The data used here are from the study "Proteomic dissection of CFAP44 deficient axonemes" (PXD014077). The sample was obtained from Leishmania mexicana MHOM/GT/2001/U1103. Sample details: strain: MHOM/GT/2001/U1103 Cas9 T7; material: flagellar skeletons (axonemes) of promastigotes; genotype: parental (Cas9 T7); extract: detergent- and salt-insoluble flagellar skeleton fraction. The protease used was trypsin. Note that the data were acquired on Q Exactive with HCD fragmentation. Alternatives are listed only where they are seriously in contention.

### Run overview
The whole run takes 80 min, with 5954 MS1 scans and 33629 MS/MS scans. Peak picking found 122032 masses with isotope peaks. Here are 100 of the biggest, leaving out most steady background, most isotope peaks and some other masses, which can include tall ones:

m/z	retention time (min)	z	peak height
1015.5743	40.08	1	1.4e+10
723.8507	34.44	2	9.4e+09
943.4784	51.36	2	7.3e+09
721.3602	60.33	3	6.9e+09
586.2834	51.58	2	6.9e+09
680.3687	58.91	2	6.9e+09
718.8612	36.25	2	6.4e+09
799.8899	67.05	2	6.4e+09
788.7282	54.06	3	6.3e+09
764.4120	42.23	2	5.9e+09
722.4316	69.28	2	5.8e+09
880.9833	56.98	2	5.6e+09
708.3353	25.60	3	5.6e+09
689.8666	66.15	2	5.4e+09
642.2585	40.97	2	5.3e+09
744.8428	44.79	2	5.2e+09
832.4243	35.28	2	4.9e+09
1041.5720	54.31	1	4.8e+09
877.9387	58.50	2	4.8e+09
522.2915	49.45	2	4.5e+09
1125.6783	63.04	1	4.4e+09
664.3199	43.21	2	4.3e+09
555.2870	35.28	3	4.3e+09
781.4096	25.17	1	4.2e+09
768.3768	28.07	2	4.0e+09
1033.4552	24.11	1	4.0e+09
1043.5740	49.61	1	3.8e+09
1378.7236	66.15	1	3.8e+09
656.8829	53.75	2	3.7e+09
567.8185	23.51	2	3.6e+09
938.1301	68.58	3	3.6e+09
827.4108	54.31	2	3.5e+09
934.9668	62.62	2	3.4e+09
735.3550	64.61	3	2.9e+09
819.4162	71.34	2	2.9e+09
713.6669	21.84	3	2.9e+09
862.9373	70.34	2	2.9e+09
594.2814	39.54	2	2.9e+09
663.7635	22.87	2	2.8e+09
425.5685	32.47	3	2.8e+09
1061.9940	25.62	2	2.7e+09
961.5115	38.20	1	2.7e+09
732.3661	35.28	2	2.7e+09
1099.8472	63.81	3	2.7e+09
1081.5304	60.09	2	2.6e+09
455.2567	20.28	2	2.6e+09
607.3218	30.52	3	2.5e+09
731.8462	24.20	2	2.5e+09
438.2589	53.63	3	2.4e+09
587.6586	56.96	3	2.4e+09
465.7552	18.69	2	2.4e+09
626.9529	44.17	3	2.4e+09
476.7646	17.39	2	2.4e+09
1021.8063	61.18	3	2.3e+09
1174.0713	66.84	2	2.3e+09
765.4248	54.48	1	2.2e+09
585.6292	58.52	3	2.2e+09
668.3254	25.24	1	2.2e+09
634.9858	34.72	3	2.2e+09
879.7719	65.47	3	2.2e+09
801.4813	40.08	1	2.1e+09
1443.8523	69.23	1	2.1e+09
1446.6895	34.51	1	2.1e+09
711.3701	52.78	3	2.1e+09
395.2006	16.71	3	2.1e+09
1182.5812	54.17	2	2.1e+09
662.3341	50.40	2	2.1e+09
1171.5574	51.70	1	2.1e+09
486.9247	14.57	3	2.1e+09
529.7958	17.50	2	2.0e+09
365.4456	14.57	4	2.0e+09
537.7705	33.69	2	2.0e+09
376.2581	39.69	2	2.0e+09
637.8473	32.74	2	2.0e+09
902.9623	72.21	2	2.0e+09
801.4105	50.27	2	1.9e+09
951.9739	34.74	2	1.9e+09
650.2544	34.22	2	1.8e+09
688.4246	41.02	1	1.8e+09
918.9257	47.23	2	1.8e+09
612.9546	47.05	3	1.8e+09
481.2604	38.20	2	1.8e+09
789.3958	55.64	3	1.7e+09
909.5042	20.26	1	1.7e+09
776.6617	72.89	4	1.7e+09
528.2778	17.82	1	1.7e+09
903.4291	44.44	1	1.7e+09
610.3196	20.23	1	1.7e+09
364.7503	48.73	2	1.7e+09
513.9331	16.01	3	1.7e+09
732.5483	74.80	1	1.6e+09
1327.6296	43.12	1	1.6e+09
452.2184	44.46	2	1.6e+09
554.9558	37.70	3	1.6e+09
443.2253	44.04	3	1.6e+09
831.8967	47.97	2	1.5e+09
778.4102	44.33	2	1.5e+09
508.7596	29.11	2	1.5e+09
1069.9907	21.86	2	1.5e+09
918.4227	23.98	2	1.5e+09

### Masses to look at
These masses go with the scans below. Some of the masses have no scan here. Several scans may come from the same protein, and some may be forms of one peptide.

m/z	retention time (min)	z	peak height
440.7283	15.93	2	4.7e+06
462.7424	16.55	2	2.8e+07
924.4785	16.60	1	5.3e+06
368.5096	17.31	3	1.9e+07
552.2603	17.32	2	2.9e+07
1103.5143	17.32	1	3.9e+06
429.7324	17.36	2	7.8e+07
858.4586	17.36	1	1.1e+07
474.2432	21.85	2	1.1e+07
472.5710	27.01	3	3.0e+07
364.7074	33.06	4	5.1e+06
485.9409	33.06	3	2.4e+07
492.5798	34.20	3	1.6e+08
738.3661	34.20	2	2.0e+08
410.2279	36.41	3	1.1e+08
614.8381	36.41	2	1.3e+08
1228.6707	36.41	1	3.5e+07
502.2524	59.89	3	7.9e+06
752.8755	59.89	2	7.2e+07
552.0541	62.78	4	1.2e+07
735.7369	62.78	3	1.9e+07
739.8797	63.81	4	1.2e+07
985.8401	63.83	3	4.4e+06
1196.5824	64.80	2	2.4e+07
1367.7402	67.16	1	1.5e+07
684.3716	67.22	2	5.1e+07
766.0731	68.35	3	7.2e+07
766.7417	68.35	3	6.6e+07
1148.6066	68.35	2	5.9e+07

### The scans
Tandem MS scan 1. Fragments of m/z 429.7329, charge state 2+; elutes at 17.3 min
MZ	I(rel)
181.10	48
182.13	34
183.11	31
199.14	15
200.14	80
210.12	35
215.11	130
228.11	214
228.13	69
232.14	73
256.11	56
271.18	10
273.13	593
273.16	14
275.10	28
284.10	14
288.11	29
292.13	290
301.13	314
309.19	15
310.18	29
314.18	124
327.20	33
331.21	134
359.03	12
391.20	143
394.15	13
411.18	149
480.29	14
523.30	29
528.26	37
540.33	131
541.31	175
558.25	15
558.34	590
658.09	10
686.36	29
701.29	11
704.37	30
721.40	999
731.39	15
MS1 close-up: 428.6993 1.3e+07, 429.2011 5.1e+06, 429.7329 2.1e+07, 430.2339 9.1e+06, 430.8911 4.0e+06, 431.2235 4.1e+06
Assignments: 232.14 y2 +GR; 331.21 y3 +V; 558.34 y5 +QV; 721.40 y6 +Y; 301.13 b2 +HY; 528.26 b4 +QV; 215.11 y2-NH3; 314.18 y3-NH3; 541.31 y5-NH3; 704.37 y6-NH3; 411.18 b3-H2O; 273.13 a2; 199.14 internal VV; 200.14 internal QV-CO; 228.13 internal QV; 292.13 internal YQ; 327.20 internal QVV; 391.20 internal YQV
Candidate peptides:
  HYQVVGR (0.99)

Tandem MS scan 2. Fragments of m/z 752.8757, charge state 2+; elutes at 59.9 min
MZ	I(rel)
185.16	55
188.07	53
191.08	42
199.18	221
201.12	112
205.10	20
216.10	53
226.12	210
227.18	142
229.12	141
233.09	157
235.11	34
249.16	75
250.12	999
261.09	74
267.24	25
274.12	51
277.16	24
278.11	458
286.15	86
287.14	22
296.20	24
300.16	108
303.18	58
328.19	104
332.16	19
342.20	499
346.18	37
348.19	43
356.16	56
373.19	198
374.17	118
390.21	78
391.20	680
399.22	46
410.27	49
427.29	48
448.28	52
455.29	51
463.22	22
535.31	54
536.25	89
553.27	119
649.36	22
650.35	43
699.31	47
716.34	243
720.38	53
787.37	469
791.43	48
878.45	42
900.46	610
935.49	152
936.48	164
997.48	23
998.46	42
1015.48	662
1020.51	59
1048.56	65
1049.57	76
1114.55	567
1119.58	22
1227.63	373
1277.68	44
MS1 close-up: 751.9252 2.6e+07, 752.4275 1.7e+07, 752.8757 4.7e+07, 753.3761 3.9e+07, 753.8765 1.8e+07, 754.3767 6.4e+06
Assignments: 303.18 y2 +QR; 390.21 y3 +S; 553.27 y4 +Y; 716.34 y5 +Y; 787.37 y6 +A; 900.46 y7 +I; 1015.48 y8 +D; 1114.55 y9 +V; 1227.63 y10 +L; 278.11 b2 +NY; 391.20 b3 +L; 286.15 y2-NH3; 536.25 y4-NH3; 699.31 y5-NH3; 997.48 y8-H2O; 998.46 y8-NH3; 261.09 b2-NH3; 373.19 b3-H2O; 374.17 b3-NH3; 250.12 a2; 201.12 internal DI-CO; 216.10 internal SQ; 229.12 internal DI; 235.11 internal AY; 249.16 internal YL-CO; 277.16 internal YL; 300.16 internal DIA; 328.19 internal LVD; 348.19 internal IAY; 399.22 internal VDIA; 463.22 internal DIAY
Candidate peptides:
  NYLVDIAYYSQR (0.99)
Probably mixed in: LLDLLGSAANSSTLK (2+), giving 227.18 b2; 342.20 b3; 448.28 y4; 455.29 b4; 535.31 y5; 649.36 y6; 720.38 y7; 791.43 y8; 1048.56 y11

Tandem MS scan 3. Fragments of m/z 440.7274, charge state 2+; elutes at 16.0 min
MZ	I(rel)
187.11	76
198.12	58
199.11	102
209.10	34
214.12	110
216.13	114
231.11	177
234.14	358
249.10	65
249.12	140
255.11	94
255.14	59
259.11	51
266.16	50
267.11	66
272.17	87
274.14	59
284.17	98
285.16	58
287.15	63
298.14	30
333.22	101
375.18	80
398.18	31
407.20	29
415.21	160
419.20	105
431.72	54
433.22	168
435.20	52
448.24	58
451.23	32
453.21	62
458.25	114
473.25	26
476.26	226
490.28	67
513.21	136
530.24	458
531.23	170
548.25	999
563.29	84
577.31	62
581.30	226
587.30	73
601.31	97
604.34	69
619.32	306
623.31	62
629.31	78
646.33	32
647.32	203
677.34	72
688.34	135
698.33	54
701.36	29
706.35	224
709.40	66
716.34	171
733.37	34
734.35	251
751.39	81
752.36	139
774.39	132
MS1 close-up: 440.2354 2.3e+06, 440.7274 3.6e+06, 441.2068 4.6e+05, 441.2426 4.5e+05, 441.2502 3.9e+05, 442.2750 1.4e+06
Assignments: 234.14 y2 +SK; 333.22 y3 +V; 448.24 y4 +D; 604.34 y5 +R; 433.22 b3 +EFR; 548.25 b4 +D; 647.32 b5 +V; 734.35 b6 +S; 216.13 y2-H2O; 259.11 b2-H2O; 415.21 b3-H2O; 530.24 b4-H2O; 531.23 b4-NH3; 629.31 b5-H2O; 716.34 b6-H2O; 249.12 a2; 619.32 a5; 706.35 a6; 431.72 prec-H2O 2+; 187.11 internal VS; 419.20 internal FRD
Candidate peptides:
  EFRDVSK (0.90)

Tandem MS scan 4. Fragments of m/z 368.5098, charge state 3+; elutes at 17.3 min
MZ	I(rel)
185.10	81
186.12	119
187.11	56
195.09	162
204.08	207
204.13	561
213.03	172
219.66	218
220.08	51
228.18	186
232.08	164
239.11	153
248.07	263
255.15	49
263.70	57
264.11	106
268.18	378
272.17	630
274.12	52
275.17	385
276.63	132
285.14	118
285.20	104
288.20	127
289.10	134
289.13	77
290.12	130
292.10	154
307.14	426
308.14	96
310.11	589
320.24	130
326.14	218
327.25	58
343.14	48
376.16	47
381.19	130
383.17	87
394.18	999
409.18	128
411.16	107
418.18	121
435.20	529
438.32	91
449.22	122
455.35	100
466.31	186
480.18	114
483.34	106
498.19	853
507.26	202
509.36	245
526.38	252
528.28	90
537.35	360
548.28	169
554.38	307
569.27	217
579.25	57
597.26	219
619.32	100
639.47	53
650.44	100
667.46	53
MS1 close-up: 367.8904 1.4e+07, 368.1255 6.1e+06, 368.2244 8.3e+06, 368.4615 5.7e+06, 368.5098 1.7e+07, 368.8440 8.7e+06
Assignments: 307.14 y2 +C(+57.02)K; 394.18 y3 +S; 507.26 y4 +L; 326.14 b3 +STH; 383.17 b4 +G; 498.19 b5 +D; 597.26 b6 +V; 289.13 y2-H2O; 376.16 y3-H2O; 449.22 y8-H2O 2+; 308.14 b3-H2O; 480.18 b5-H2O; 579.25 b6-H2O; 569.27 a6; 310.11 internal HGD; 409.18 internal HGDV; 411.16 internal THGD
Candidate peptides:
  STHGDVLSC(+57.02)K (0.99)
Probably mixed in: KRVVALC(+57.02)AGK (3+), giving 204.13 y2; 275.17 y3; 285.20 b2; 435.20 y4; 483.34 b4; 548.28 y5; 554.38 b5; 667.46 b6

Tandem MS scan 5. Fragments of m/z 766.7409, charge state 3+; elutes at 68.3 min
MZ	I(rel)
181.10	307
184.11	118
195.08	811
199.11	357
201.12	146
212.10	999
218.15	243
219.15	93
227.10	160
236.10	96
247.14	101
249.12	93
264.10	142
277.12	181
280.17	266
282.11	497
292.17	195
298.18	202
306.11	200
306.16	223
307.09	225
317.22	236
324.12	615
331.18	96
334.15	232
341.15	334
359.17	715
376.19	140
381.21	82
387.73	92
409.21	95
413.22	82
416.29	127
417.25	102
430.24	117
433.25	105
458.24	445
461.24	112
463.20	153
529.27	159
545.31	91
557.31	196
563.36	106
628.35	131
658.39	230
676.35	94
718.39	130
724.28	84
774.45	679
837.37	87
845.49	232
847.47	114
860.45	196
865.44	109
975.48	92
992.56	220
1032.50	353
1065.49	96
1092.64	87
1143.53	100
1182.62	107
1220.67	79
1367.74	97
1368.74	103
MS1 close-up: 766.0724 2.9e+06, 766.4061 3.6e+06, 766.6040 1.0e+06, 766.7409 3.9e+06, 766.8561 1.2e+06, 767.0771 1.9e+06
Assignments: 218.15 y2 +AK; 317.22 y3 +V; 416.29 y4 +V; 563.36 y5 +F; 774.45 y7 +PN; 387.73 y7 2+; 845.49 y8 +A; 992.56 y9 +F; 1220.67 y11 +EV; 1367.74 y12 +F; 212.10 b2 +NP; 341.15 b3 +E; 201.12 y2-NH3; 195.08 b2-NH3; 324.12 b3-NH3; 184.11 a2; 280.17 internal PTV-H2O; 298.18 internal PTV; 359.17 internal PNF; 376.19 internal FEV; 458.24 internal PNFV; 461.24 internal PTVY; 557.31 internal PNFVV; 628.35 internal PNFVVA; 1368.74 y12 iso1
Candidate peptides:
  NPEPTVYKFEVFAPNFVVAK with an M+2 precursor (0.99)

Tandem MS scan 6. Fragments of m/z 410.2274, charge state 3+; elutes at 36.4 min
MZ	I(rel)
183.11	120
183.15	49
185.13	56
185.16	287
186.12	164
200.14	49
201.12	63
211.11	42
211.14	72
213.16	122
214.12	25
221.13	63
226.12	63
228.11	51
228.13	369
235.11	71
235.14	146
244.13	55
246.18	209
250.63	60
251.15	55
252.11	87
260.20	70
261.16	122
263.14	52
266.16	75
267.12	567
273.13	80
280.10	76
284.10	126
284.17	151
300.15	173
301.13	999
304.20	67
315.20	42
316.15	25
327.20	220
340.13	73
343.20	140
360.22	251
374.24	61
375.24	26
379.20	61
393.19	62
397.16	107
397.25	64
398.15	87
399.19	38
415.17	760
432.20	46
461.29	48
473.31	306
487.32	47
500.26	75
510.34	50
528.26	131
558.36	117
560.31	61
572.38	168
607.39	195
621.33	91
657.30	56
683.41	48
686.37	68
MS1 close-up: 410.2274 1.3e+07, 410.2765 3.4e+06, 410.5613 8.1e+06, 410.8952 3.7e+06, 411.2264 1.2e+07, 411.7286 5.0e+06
Assignments: 246.18 y2 +VK; 360.22 y3 +N; 473.31 y4 +L; 572.38 y5 +V; 301.13 b2 +YH; 415.17 b3 +N; 528.26 b4 +I; 657.30 b5 +E; 343.20 y3-NH3; 683.41 y6-H2O; 397.16 b3-H2O; 398.15 b3-NH3; 273.13 a2; 500.26 a4; 327.20 internal VLN
Candidate peptides:
  YHNIEVLNVK (0.99)

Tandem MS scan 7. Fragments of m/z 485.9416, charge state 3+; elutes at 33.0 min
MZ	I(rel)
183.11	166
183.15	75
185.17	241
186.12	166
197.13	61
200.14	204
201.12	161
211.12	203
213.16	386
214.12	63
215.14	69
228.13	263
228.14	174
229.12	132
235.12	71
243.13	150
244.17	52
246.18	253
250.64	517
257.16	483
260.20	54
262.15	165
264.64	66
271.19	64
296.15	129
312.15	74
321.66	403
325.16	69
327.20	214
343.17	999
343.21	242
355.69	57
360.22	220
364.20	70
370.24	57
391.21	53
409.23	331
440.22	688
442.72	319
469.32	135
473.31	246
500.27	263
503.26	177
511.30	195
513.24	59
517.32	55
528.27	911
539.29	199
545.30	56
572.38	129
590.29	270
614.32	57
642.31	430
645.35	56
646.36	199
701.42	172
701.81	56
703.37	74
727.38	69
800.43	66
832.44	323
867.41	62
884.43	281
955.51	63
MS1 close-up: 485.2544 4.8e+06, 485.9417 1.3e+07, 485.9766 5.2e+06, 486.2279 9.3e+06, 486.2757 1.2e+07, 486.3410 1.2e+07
Compared with scan 6, the neutral mass is about 227.14 Da heavier. Recurring here: that scan's y2, y3, y4 and y5. Moved by the same mass: scan 6's b2 to 528.27 (b4 here), b3 to 642.31 (b5 here), b5 to 884.43 (b7 here).
Assignments: 246.18 y2 +VK; 360.22 y3 +N; 473.31 y4 +L; 572.38 y5 +V; 701.42 y6 +E; 228.14 b2 +AR; 391.21 b3 +Y; 528.27 b4 +H; 264.64 b4 2+; 642.31 b5 +N; 321.66 b5 2+; 884.43 b7 +IE; 442.72 b7 2+; 211.12 b2-NH3; 867.41 b7-NH3; 646.36 b11-H2O 2+; 500.27 a4; 614.32 a5; 327.20 internal VLN
Candidate peptides:
  ARYHNIEVLNVK (0.99)

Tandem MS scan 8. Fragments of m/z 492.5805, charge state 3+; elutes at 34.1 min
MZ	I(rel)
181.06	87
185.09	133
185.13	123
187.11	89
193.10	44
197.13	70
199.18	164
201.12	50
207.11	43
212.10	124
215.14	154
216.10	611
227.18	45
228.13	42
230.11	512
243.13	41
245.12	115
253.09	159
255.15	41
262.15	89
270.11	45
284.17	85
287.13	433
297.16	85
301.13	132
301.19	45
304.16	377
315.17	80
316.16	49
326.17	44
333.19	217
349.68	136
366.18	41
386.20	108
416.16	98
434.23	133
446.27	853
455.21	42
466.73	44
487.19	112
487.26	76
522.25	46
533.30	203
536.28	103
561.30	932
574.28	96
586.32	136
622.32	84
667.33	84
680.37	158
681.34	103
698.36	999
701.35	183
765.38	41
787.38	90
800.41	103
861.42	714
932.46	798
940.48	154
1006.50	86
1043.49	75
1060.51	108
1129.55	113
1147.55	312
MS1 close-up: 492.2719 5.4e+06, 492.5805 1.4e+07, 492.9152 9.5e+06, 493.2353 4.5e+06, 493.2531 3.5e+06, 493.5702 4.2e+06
Assignments: 262.15 y2 +SR; 333.19 y3 +A; 446.27 y4 +L; 561.30 y5 +D; 698.36 y6 +H; 349.68 y6 2+; 861.42 y7 +Y; 932.46 y8 +A; 466.73 y8 2+; 1060.51 y9 +Q; 1147.55 y10 +S; 574.28 y10 2+; 230.11 b3 +TGA; 245.12 y2-NH3; 316.16 y3-NH3; 1043.49 y9-NH3; 522.25 y9-NH3 2+; 212.10 b3-H2O; 185.13 internal LA; 187.11 internal VS; 216.10 internal SQ; 228.13 internal GAV; 253.09 internal HD; 287.13 internal SQA; 297.16 internal VSQ-H2O; 301.13 internal YH; 315.17 internal VSQ; 366.18 internal HDL; 386.20 internal AVSQ; 416.16 internal YHD; 487.19 internal AYHD
Candidate peptides:
  TGAVSQAYHDLASR (0.99)

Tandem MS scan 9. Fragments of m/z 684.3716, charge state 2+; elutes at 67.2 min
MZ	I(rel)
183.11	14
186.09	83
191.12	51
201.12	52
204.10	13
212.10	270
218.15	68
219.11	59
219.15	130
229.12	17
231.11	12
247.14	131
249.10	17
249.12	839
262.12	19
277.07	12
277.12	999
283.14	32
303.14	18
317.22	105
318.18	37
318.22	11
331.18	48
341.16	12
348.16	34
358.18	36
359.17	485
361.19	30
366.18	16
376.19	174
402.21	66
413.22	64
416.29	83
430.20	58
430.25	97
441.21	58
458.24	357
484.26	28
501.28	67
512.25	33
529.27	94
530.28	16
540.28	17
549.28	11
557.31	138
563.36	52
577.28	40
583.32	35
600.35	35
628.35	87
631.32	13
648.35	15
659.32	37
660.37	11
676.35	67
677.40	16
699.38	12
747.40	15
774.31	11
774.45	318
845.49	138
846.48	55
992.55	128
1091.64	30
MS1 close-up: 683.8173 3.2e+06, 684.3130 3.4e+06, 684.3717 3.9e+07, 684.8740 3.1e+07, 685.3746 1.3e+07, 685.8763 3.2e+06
Assignments: 218.15 y2 +AK; 317.22 y3 +V; 416.29 y4 +V; 563.36 y5 +F; 677.40 y6 +N; 774.45 y7 +P; 845.49 y8 +A; 992.55 y9 +F; 1091.64 y10 +V; 277.12 b2 +FE; 376.19 b3 +V; 201.12 y2-NH3; 660.37 y6-NH3; 358.18 b3-H2O; 249.12 a2; 191.12 internal FA-CO; 212.10 internal PN; 219.11 internal FA; 219.15 internal VF-CO; 229.12 internal EV; 247.14 internal VF; 262.12 internal NF; 283.14 internal APN; 318.18 internal VFA; 359.17 internal PNF; 361.19 internal NFV; 458.24 internal PNFV; 557.31 internal PNFVV; 628.35 internal PNFVVA
Candidate peptides:
  FEVFAPNFVVAK (0.99)

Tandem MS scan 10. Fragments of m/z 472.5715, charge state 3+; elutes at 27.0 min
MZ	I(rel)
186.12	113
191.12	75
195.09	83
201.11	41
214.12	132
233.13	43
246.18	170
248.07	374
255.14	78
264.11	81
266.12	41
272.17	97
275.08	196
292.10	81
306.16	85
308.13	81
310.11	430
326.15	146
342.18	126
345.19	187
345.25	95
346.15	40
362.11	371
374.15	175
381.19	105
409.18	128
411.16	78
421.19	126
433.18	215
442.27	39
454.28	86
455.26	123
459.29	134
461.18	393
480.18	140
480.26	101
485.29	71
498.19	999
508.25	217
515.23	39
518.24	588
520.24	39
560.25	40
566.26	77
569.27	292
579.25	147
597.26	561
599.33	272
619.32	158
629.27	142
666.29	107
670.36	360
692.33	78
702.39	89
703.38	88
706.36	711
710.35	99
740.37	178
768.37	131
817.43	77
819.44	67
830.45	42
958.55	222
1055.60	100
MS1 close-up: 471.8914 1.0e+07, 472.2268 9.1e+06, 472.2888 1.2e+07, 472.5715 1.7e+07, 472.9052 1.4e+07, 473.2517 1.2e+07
Assignments: 246.18 y2 +VK; 345.25 y3 +V; 459.29 y4 +N; 619.32 y5 +C(+57.02); 706.36 y6 +S; 819.44 y7 +L; 326.15 b3 +STH; 498.19 b5 +GD; 597.26 b6 +V; 710.35 b7 +L; 442.27 y4-NH3; 308.13 b3-H2O; 480.18 b5-H2O; 579.25 b6-H2O; 692.33 b7-H2O; 569.27 a6; 310.11 internal HGD; 362.11 internal SC(+57.02)N; 374.15 internal C(+57.02)NV; 409.18 internal HGDV; 411.16 internal THGD; 461.18 internal SC(+57.02)NV
Candidate peptides:
  STHGDVLSC(+57.02)NVVK (0.99)
Probably mixed in: AGHGNSAAAPPPFRPVGASK (4+), giving 266.12 b3; 666.29 b8; 958.55 y9; 1055.60 y10

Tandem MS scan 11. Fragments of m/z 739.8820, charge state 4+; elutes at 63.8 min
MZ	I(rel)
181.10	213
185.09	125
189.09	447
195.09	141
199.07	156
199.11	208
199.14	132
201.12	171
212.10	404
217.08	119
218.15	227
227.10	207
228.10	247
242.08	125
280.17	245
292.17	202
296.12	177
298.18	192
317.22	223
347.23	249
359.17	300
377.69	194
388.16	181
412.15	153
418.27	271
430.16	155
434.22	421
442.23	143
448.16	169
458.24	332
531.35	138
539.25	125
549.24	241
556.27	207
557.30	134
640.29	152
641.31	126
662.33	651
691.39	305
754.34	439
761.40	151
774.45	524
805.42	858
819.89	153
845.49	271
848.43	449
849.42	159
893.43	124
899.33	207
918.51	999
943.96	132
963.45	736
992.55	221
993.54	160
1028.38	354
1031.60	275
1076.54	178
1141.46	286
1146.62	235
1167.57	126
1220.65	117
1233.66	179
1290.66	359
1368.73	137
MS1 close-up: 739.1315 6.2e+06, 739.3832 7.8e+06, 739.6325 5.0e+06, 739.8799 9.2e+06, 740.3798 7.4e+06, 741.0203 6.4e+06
Assignments: 218.15 y2 +AK; 317.22 y3 +V; 774.45 y7; 845.49 y8 +A; 992.55 y9 +F; 217.08 b2 +ES; 201.12 y2-NH3; 199.07 b2-H2O; 296.12 b3-H2O; 640.29 b6-H2O; 754.34 b7-H2O; 539.25 b10-H2O 2+; 189.09 a2; 280.17 internal PTV-H2O; 298.18 internal PTV; 359.17 internal PNF; 442.23 internal PSEK; 458.24 internal PNFV; 556.27 internal PSEKN; 557.30 internal PNFVV
Candidate peptides:
  ESPSEKNPEPTVYKFEVFAPNFVVAK with an M+3 precursor (0.90)

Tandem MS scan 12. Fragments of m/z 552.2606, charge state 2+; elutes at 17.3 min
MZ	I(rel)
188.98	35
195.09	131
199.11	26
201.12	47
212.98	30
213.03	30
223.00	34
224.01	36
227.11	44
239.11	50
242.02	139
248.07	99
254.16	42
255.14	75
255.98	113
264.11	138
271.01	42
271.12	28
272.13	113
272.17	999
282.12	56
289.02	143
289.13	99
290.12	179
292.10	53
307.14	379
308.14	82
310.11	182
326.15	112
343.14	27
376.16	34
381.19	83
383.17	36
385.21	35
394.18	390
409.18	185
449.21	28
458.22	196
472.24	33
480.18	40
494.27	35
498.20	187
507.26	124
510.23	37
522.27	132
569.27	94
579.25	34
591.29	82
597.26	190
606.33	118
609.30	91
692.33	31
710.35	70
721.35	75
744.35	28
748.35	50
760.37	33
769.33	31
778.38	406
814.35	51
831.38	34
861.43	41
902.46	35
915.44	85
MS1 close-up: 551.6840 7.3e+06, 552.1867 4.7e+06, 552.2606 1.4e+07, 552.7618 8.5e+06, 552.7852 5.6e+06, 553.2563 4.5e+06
The same neutral mass as scan 4, at another charge and at about the same time. Shared peaks include scan 4's b3, b4, b5, b6, y2, y3 and y4.
Assignments: 307.14 y2 +C(+57.02)K; 394.18 y3 +S; 507.26 y4 +L; 606.33 y5 +V; 721.35 y6 +D; 778.38 y7 +G; 915.44 y8 +H; 458.22 y8 2+; 326.15 b3 +STH; 383.17 b4 +G; 498.20 b5 +D; 597.26 b6 +V; 710.35 b7 +L; 289.13 y2-H2O; 376.16 y3-H2O; 760.37 y7-H2O; 449.21 y8-H2O 2+; 308.14 b3-H2O; 480.18 b5-H2O; 579.25 b6-H2O; 692.33 b7-H2O; 569.27 a6; 195.09 internal HG; 201.12 internal LS; 239.11 internal TH; 248.07 internal SC(+57.02); 310.11 internal HGD; 385.21 internal GDVL; 409.18 internal HGDV
Candidate peptides:
  STHGDVLSC(+57.02)K (0.99)
Probably mixed in: SRIEEESVR (2+), giving 744.35 b6; 748.35 y6; 831.38 b7; 861.43 y7

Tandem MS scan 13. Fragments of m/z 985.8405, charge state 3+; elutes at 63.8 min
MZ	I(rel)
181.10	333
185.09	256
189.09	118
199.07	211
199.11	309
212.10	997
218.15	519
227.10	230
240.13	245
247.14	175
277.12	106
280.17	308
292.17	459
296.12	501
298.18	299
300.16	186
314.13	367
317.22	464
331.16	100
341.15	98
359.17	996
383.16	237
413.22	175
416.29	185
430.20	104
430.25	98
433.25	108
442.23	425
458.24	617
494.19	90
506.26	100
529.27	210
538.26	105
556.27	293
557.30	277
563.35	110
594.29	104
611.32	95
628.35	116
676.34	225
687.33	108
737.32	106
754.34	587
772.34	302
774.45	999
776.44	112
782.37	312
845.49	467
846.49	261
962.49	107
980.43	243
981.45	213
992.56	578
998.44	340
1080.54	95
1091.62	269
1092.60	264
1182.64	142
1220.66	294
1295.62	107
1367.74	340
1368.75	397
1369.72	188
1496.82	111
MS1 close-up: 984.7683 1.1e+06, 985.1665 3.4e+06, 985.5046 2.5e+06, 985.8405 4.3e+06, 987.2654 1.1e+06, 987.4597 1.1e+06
Assignments: 218.15 y2 +AK; 317.22 y3 +V; 416.29 y4 +V; 563.35 y5 +F; 774.45 y7 +PN; 845.49 y8 +A; 992.56 y9 +F; 1091.62 y10 +V; 1220.66 y11 +E; 1367.74 y12 +F; 314.13 b3 +ESP; 772.34 b7; 998.44 b9 +PE; 1295.62 b12 +PTV; 199.07 b2-H2O; 296.12 b3-H2O; 383.16 b4-H2O; 754.34 b7-H2O; 980.43 b9-H2O; 189.09 a2; 181.10 internal PT-H2O; 185.09 internal SP; 199.11 internal PT; 212.10 internal NP; 227.10 internal PE; 247.14 internal VF; 277.12 internal FE; 280.17 internal PTV-H2O; 292.17 internal YK; 298.18 internal PTV; 341.15 internal NPE; 359.17 internal PNF; 442.23 internal PSEK; 458.24 internal PNFV; 556.27 internal PSEKN; 628.35 internal PNFVVA; 687.33 internal PEPTVY; 1368.75 y12 iso1
Candidate peptides:
  ESPSEKNPEPTVYKFEVFAPNFVVAK with an M+2 precursor (0.99)

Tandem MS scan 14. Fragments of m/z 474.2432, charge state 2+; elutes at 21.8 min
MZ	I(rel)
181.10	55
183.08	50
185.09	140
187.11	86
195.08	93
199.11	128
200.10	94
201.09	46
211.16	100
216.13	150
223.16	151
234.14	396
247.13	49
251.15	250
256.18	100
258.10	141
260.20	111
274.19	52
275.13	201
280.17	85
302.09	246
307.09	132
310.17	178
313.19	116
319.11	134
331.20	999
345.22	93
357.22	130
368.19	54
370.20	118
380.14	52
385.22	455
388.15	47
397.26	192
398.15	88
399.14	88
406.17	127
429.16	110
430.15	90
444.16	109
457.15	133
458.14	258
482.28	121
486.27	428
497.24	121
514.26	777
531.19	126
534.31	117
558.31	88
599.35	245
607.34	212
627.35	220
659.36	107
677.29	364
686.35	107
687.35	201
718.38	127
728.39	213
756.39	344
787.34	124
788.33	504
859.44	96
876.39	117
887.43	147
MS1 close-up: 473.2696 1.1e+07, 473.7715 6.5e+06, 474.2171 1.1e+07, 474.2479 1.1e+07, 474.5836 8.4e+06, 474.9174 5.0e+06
Assignments: 310.17 y2 +YK; 607.34 y5 +PTV; 718.38 y6-H2O; 195.08 b2-NH3
Candidate peptides:
  NPEPTVYK (0.35)
  another sequence or form (0.65)

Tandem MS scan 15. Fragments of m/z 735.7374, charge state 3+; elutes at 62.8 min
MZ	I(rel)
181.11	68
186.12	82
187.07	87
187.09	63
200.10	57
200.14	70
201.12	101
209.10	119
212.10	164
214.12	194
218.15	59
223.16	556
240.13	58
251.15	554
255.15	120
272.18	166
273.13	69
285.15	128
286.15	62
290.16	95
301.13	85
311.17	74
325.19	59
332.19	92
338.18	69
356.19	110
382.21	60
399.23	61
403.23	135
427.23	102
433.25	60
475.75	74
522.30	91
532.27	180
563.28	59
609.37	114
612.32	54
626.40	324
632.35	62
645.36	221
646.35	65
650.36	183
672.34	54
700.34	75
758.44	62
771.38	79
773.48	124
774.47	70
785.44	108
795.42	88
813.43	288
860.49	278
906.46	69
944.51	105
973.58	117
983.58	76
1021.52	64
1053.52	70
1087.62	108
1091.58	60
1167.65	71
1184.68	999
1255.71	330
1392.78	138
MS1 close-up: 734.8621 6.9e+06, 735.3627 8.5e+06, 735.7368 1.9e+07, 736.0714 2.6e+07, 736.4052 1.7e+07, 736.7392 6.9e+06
Assignments: 626.40 y5; 860.49 y7 +SF; 973.58 y8 +L; 1087.62 y9 +N; 1184.68 y10 +P; 1255.71 y11 +A; 1392.78 y12 +H; 251.15 b2 +HL; 338.18 b3 +S; 522.30 b5 +IA; 650.36 b6 +Q; 813.43 b7 +Y; 475.75 b8 2+ +H; 1021.52 b9 +A; 286.15 y2-NH3; 399.23 y3-NH3; 609.37 y5-NH3; 1167.65 y10-NH3; 433.25 b4-H2O; 632.35 b6-H2O; 795.42 b7-H2O; 223.16 a2; 181.11 internal HA-CO; 200.10 internal AQ; 201.12 internal LS; 209.10 internal HA; 212.10 internal PN; 273.13 internal YH-CO; 301.13 internal YH; 325.19 internal PNL
Candidate peptides:
  HLSIAQYHAPNLSFPLLQR (0.99)

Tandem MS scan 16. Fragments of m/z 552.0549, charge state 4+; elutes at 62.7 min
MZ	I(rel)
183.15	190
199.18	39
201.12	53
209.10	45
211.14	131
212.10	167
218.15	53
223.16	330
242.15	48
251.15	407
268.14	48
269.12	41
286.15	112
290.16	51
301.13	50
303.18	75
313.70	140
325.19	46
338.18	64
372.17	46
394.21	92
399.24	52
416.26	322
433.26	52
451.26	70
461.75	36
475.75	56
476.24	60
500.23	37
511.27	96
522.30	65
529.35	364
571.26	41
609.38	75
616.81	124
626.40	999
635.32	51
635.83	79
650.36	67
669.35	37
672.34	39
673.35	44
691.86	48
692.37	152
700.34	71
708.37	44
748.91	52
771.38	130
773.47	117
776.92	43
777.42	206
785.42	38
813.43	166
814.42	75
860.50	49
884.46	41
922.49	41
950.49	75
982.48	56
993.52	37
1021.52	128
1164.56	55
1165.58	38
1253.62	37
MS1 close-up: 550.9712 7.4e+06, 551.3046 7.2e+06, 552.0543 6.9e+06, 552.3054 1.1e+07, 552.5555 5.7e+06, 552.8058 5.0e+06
Same neutral mass as scan 15, at another charge and at about the same time. Recurring here: that scan's b3, b5, b6, b7, b8 2+, b9, y5 and y7.
Assignments: 303.18 y2 +QR; 416.26 y3 +L; 529.35 y4 +L; 626.40 y5 +P; 313.70 y5 2+; 773.47 y6 +F; 860.50 y7 +S; 251.15 b2 +HL; 338.18 b3 +S; 451.26 b4 +I; 522.30 b5 +A; 650.36 b6 +Q; 813.43 b7 +Y; 950.49 b8 +H; 475.75 b8 2+; 1021.52 b9 +A; 511.27 b9 2+; 616.81 b11 2+ +PN; 673.35 b12 2+ +L; 286.15 y2-NH3; 399.24 y3-NH3; 609.38 y5-NH3; 433.26 b4-H2O; 708.37 b13-NH3 2+; 223.16 a2; 785.42 a7; 922.49 a8; 993.52 a9; 183.15 internal PL-CO; 201.12 internal LS; 209.10 internal HA; 211.14 internal PL; 212.10 internal PN; 242.15 internal LQ; 301.13 internal YH; 325.19 internal PNL; 372.17 internal YHA; 500.23 internal AQYH
Candidate peptides:
  HLSIAQYHAPNLSFPLLQR (0.99)

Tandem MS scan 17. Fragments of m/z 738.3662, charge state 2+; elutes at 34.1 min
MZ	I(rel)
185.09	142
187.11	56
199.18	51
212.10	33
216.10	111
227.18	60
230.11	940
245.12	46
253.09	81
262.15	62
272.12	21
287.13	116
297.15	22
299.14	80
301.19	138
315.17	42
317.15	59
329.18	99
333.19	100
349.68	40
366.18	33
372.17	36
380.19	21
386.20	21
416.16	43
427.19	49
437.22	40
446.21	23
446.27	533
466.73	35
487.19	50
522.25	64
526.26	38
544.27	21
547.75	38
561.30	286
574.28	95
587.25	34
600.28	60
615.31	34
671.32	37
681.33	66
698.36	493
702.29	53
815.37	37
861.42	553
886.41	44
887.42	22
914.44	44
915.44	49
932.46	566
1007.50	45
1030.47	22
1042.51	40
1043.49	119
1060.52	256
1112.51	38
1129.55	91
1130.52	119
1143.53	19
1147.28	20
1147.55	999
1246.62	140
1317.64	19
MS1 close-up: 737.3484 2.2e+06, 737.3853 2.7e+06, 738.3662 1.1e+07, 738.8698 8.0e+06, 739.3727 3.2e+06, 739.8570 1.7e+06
The same neutral mass as scan 8, at another charge and at about the same time. The peaks in common include that scan's y5, y6, y7, y8, y8 2+, y9, y10 and y10 2+.
Assignments: 262.15 y2 +SR; 333.19 y3 +A; 446.27 y4 +L; 561.30 y5 +D; 698.36 y6 +H; 861.42 y7 +Y; 932.46 y8 +A; 466.73 y8 2+; 1060.52 y9 +Q; 1147.55 y10 +S; 574.28 y10 2+; 1246.62 y11 +V; 230.11 b3 +TGA; 329.18 b4 +V; 544.27 b6 +SQ; 615.31 b7 +A; 915.44 b9 +YH; 1030.47 b10 +D; 1143.53 b11 +L; 245.12 y2-NH3; 681.33 y6-NH3; 914.44 y8-H2O; 1042.51 y9-H2O; 1043.49 y9-NH3; 522.25 y9-NH3 2+; 1129.55 y10-H2O; 1130.52 y10-NH3; 212.10 b3-H2O; 526.26 b6-H2O; 301.19 a4; 187.11 internal VS; 216.10 internal SQ; 253.09 internal HD; 287.13 internal SQA; 297.15 internal VSQ-H2O; 315.17 internal VSQ; 366.18 internal HDL; 372.17 internal AYH; 386.20 internal AVSQ; 416.16 internal YHD; 437.22 internal HDLA; 487.19 internal AYHD
Candidate peptides:
  TGAVSQAYHDLASR (0.99)

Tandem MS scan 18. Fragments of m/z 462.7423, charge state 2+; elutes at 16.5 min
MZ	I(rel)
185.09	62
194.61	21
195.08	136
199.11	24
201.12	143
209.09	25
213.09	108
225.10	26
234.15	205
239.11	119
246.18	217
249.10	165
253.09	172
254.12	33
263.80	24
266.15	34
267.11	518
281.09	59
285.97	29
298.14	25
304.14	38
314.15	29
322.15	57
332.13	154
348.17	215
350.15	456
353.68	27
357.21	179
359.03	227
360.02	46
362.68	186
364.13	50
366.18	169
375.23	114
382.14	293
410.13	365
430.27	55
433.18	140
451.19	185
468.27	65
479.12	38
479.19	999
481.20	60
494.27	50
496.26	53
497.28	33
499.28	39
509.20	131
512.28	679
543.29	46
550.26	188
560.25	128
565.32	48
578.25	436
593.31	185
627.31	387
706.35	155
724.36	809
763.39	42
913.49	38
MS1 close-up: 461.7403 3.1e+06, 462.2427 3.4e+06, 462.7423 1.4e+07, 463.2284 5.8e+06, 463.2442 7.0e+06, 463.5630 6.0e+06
Assignments: 246.18 y2 +VK; 375.23 y3 +E; 512.28 y4 +H; 627.31 y5 +D; 314.15 y5 2+; 724.36 y6 +P; 362.68 y6 2+; 201.12 b2 +SI; 550.26 b5 +PDH; 357.21 y3-H2O; 494.27 y4-H2O; 706.35 y6-H2O; 353.68 y6-H2O 2+; 348.17 internal HEV-H2O; 350.15 internal PDH; 364.13 internal DHE-H2O; 366.18 internal HEV; 382.14 internal DHE; 479.19 internal PDHE; 481.20 internal DHEV; 578.25 internal PDHEV
Candidate peptides:
  SIPDHEVK (0.99)

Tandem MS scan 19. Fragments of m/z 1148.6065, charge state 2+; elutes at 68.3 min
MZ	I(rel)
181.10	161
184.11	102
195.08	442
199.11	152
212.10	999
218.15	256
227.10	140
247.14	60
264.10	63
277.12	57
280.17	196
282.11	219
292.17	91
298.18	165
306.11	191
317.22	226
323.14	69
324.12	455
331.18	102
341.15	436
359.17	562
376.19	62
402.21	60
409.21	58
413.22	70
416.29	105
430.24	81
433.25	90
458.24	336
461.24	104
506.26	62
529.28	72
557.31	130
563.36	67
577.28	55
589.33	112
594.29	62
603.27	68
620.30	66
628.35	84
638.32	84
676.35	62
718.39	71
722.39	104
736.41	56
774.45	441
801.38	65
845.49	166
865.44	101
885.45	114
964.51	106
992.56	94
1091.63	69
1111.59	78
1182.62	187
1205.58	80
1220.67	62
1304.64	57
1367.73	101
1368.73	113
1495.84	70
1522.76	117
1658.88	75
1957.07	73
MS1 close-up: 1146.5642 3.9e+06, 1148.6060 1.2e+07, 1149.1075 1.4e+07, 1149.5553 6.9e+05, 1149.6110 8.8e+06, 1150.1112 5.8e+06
Against scan 9, this peptide measures about 928.47 Da heavier. The peaks in common include scan 9's y2, y3, y4, y5, y7, y8, y9 and y10. Moved by the same mass: scan 9's b2 to 1205.58 (b10 here), b3 to 1304.64 (b11 here).
Assignments: 218.15 y2 +AK; 317.22 y3 +V; 416.29 y4 +V; 563.36 y5 +F; 774.45 y7 +PN; 845.49 y8 +A; 992.56 y9 +F; 1091.63 y10 +V; 1220.67 y11 +E; 1367.73 y12 +F; 1495.84 y13 +K; 1658.88 y14 +Y; 212.10 b2 +NP; 341.15 b3 +E; 638.32 b6 +PTV; 801.38 b7 +Y; 1205.58 b10 +KFE; 1304.64 b11 +V; 1522.76 b13 +FA; 195.08 b2-NH3; 323.14 b3-H2O; 324.12 b3-NH3; 620.30 b6-H2O; 594.29 b10-H2O 2+; 184.11 a2; 181.10 internal PT-H2O; 199.11 internal PT; 227.10 internal PE; 247.14 internal VF; 277.12 internal FE; 280.17 internal PTV-H2O; 292.17 internal YK; 298.18 internal PTV; 359.17 internal PNF; 376.19 internal FEV; 458.24 internal PNFV; 461.24 internal PTVY; 557.31 internal PNFVV; 589.33 internal PTVYK; 628.35 internal PNFVVA; 1368.73 y12 iso1
Candidate peptides:
  NPEPTVYKFEVFAPNFVVAK (0.99)

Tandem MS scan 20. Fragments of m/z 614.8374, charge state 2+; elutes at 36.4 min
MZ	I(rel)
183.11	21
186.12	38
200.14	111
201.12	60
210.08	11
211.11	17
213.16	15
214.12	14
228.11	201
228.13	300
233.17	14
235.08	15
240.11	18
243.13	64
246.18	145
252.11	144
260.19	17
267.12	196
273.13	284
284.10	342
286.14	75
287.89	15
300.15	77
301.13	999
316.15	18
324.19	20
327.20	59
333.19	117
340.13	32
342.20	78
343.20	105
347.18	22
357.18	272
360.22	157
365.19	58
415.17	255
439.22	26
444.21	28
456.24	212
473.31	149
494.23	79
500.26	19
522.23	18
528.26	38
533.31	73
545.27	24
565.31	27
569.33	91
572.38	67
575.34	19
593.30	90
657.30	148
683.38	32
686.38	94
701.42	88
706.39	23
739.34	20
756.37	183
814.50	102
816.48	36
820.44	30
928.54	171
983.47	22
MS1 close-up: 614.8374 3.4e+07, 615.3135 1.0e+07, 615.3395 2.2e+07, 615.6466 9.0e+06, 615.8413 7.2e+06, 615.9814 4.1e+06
Same neutral mass as scan 6, in a different charge state and at about the same time. Shared peaks include that scan's b2, b3, b4, b5, y2, y3, y4 and y5.
Assignments: 246.18 y2 +VK; 360.22 y3 +N; 473.31 y4 +L; 572.38 y5 +V; 701.42 y6 +E; 814.50 y7 +I; 928.54 y8 +N; 533.31 y9 2+ +H; 301.13 b2 +YH; 415.17 b3 +N; 528.26 b4 +I; 657.30 b5 +E; 756.37 b6 +V; 343.20 y3-NH3; 342.20 y6-H2O 2+; 739.34 b6-NH3; 273.13 a2; 500.26 a4; 186.12 internal NV-CO; 200.14 internal NI-CO; 213.16 internal VL; 214.12 internal NV; 228.13 internal NI; 243.13 internal IE; 252.11 internal HN; 327.20 internal VLN; 357.18 internal NIE; 365.19 internal HNI; 456.24 internal NIEV; 494.23 internal HNIE
Candidate peptides:
  YHNIEVLNVK (0.99)

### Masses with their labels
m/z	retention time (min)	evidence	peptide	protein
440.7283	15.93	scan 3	EFRDVSK	60S ribosomal protein L18a (E9B5U1)
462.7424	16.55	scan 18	SIPDHEVK	60S ribosomal protein L18a (E9B5U1)
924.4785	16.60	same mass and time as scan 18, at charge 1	SIPDHEVK	60S ribosomal protein L18a (E9B5U1)
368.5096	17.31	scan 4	STHGDVLSC(+57.02)K	a variant or close relative of 60S ribosomal protein L18a (E9B5U1)
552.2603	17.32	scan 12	STHGDVLSC(+57.02)K	a variant or close relative of 60S ribosomal protein L18a (E9B5U1)
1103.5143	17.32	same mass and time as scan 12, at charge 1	STHGDVLSC(+57.02)K	a variant or close relative of 60S ribosomal protein L18a (E9B5U1)
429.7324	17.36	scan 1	HYQVVGR	60S ribosomal protein L18a (E9B5U1)
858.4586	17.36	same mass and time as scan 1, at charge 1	HYQVVGR	60S ribosomal protein L18a (E9B5U1)
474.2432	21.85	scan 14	NPEPTVYK (only a guess)	60S ribosomal protein L18a (E9B5U1), if the peptide is right
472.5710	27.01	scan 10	STHGDVLSC(+57.02)NVVK	60S ribosomal protein L18a (E9B5U1)
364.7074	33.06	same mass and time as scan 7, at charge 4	ARYHNIEVLNVK	60S ribosomal protein L18a (E9B5U1)
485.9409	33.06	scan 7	ARYHNIEVLNVK	60S ribosomal protein L18a (E9B5U1)
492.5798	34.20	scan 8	TGAVSQAYHDLASR	60S ribosomal protein L18a (E9B5U1)
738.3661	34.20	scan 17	TGAVSQAYHDLASR	60S ribosomal protein L18a (E9B5U1)
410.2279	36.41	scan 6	YHNIEVLNVK	60S ribosomal protein L18a (E9B5U1)
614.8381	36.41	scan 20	YHNIEVLNVK	60S ribosomal protein L18a (E9B5U1)
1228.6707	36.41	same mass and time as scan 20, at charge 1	YHNIEVLNVK	60S ribosomal protein L18a (E9B5U1)
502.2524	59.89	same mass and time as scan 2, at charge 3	NYLVDIAYYSQR	60S ribosomal protein L18a (E9B5U1)
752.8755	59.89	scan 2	NYLVDIAYYSQR	60S ribosomal protein L18a (E9B5U1)
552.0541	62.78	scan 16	HLSIAQYHAPNLSFPLLQR	60S ribosomal protein L18a (E9B5U1)
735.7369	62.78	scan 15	HLSIAQYHAPNLSFPLLQR	60S ribosomal protein L18a (E9B5U1)
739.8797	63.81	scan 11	ESPSEKNPEPTVYKFEVFAPNFVVAK with an M+3 precursor	60S ribosomal protein L18a (E9B5U1)
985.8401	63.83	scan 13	ESPSEKNPEPTVYKFEVFAPNFVVAK with an M+2 precursor	60S ribosomal protein L18a (E9B5U1)
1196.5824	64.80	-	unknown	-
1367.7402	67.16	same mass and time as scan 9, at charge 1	FEVFAPNFVVAK	60S ribosomal protein L18a (E9B5U1)
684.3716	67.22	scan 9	FEVFAPNFVVAK	60S ribosomal protein L18a (E9B5U1)
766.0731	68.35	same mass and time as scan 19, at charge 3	NPEPTVYKFEVFAPNFVVAK	60S ribosomal protein L18a (E9B5U1)
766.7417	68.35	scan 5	NPEPTVYKFEVFAPNFVVAK with an M+2 precursor	60S ribosomal protein L18a (E9B5U1)
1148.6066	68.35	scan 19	NPEPTVYKFEVFAPNFVVAK	60S ribosomal protein L18a (E9B5U1)

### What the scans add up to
- Scans 1, 2, 3, 4, 5, 6, 7, 8, 9, 10, 11, 12, 13, 15, 16, 17, 18, 19 and 20: 13 peptides of 60S ribosomal protein L18a (LMXM_34_0600, E9B5U1) or of its close relatives. Scan 14 may belong here too.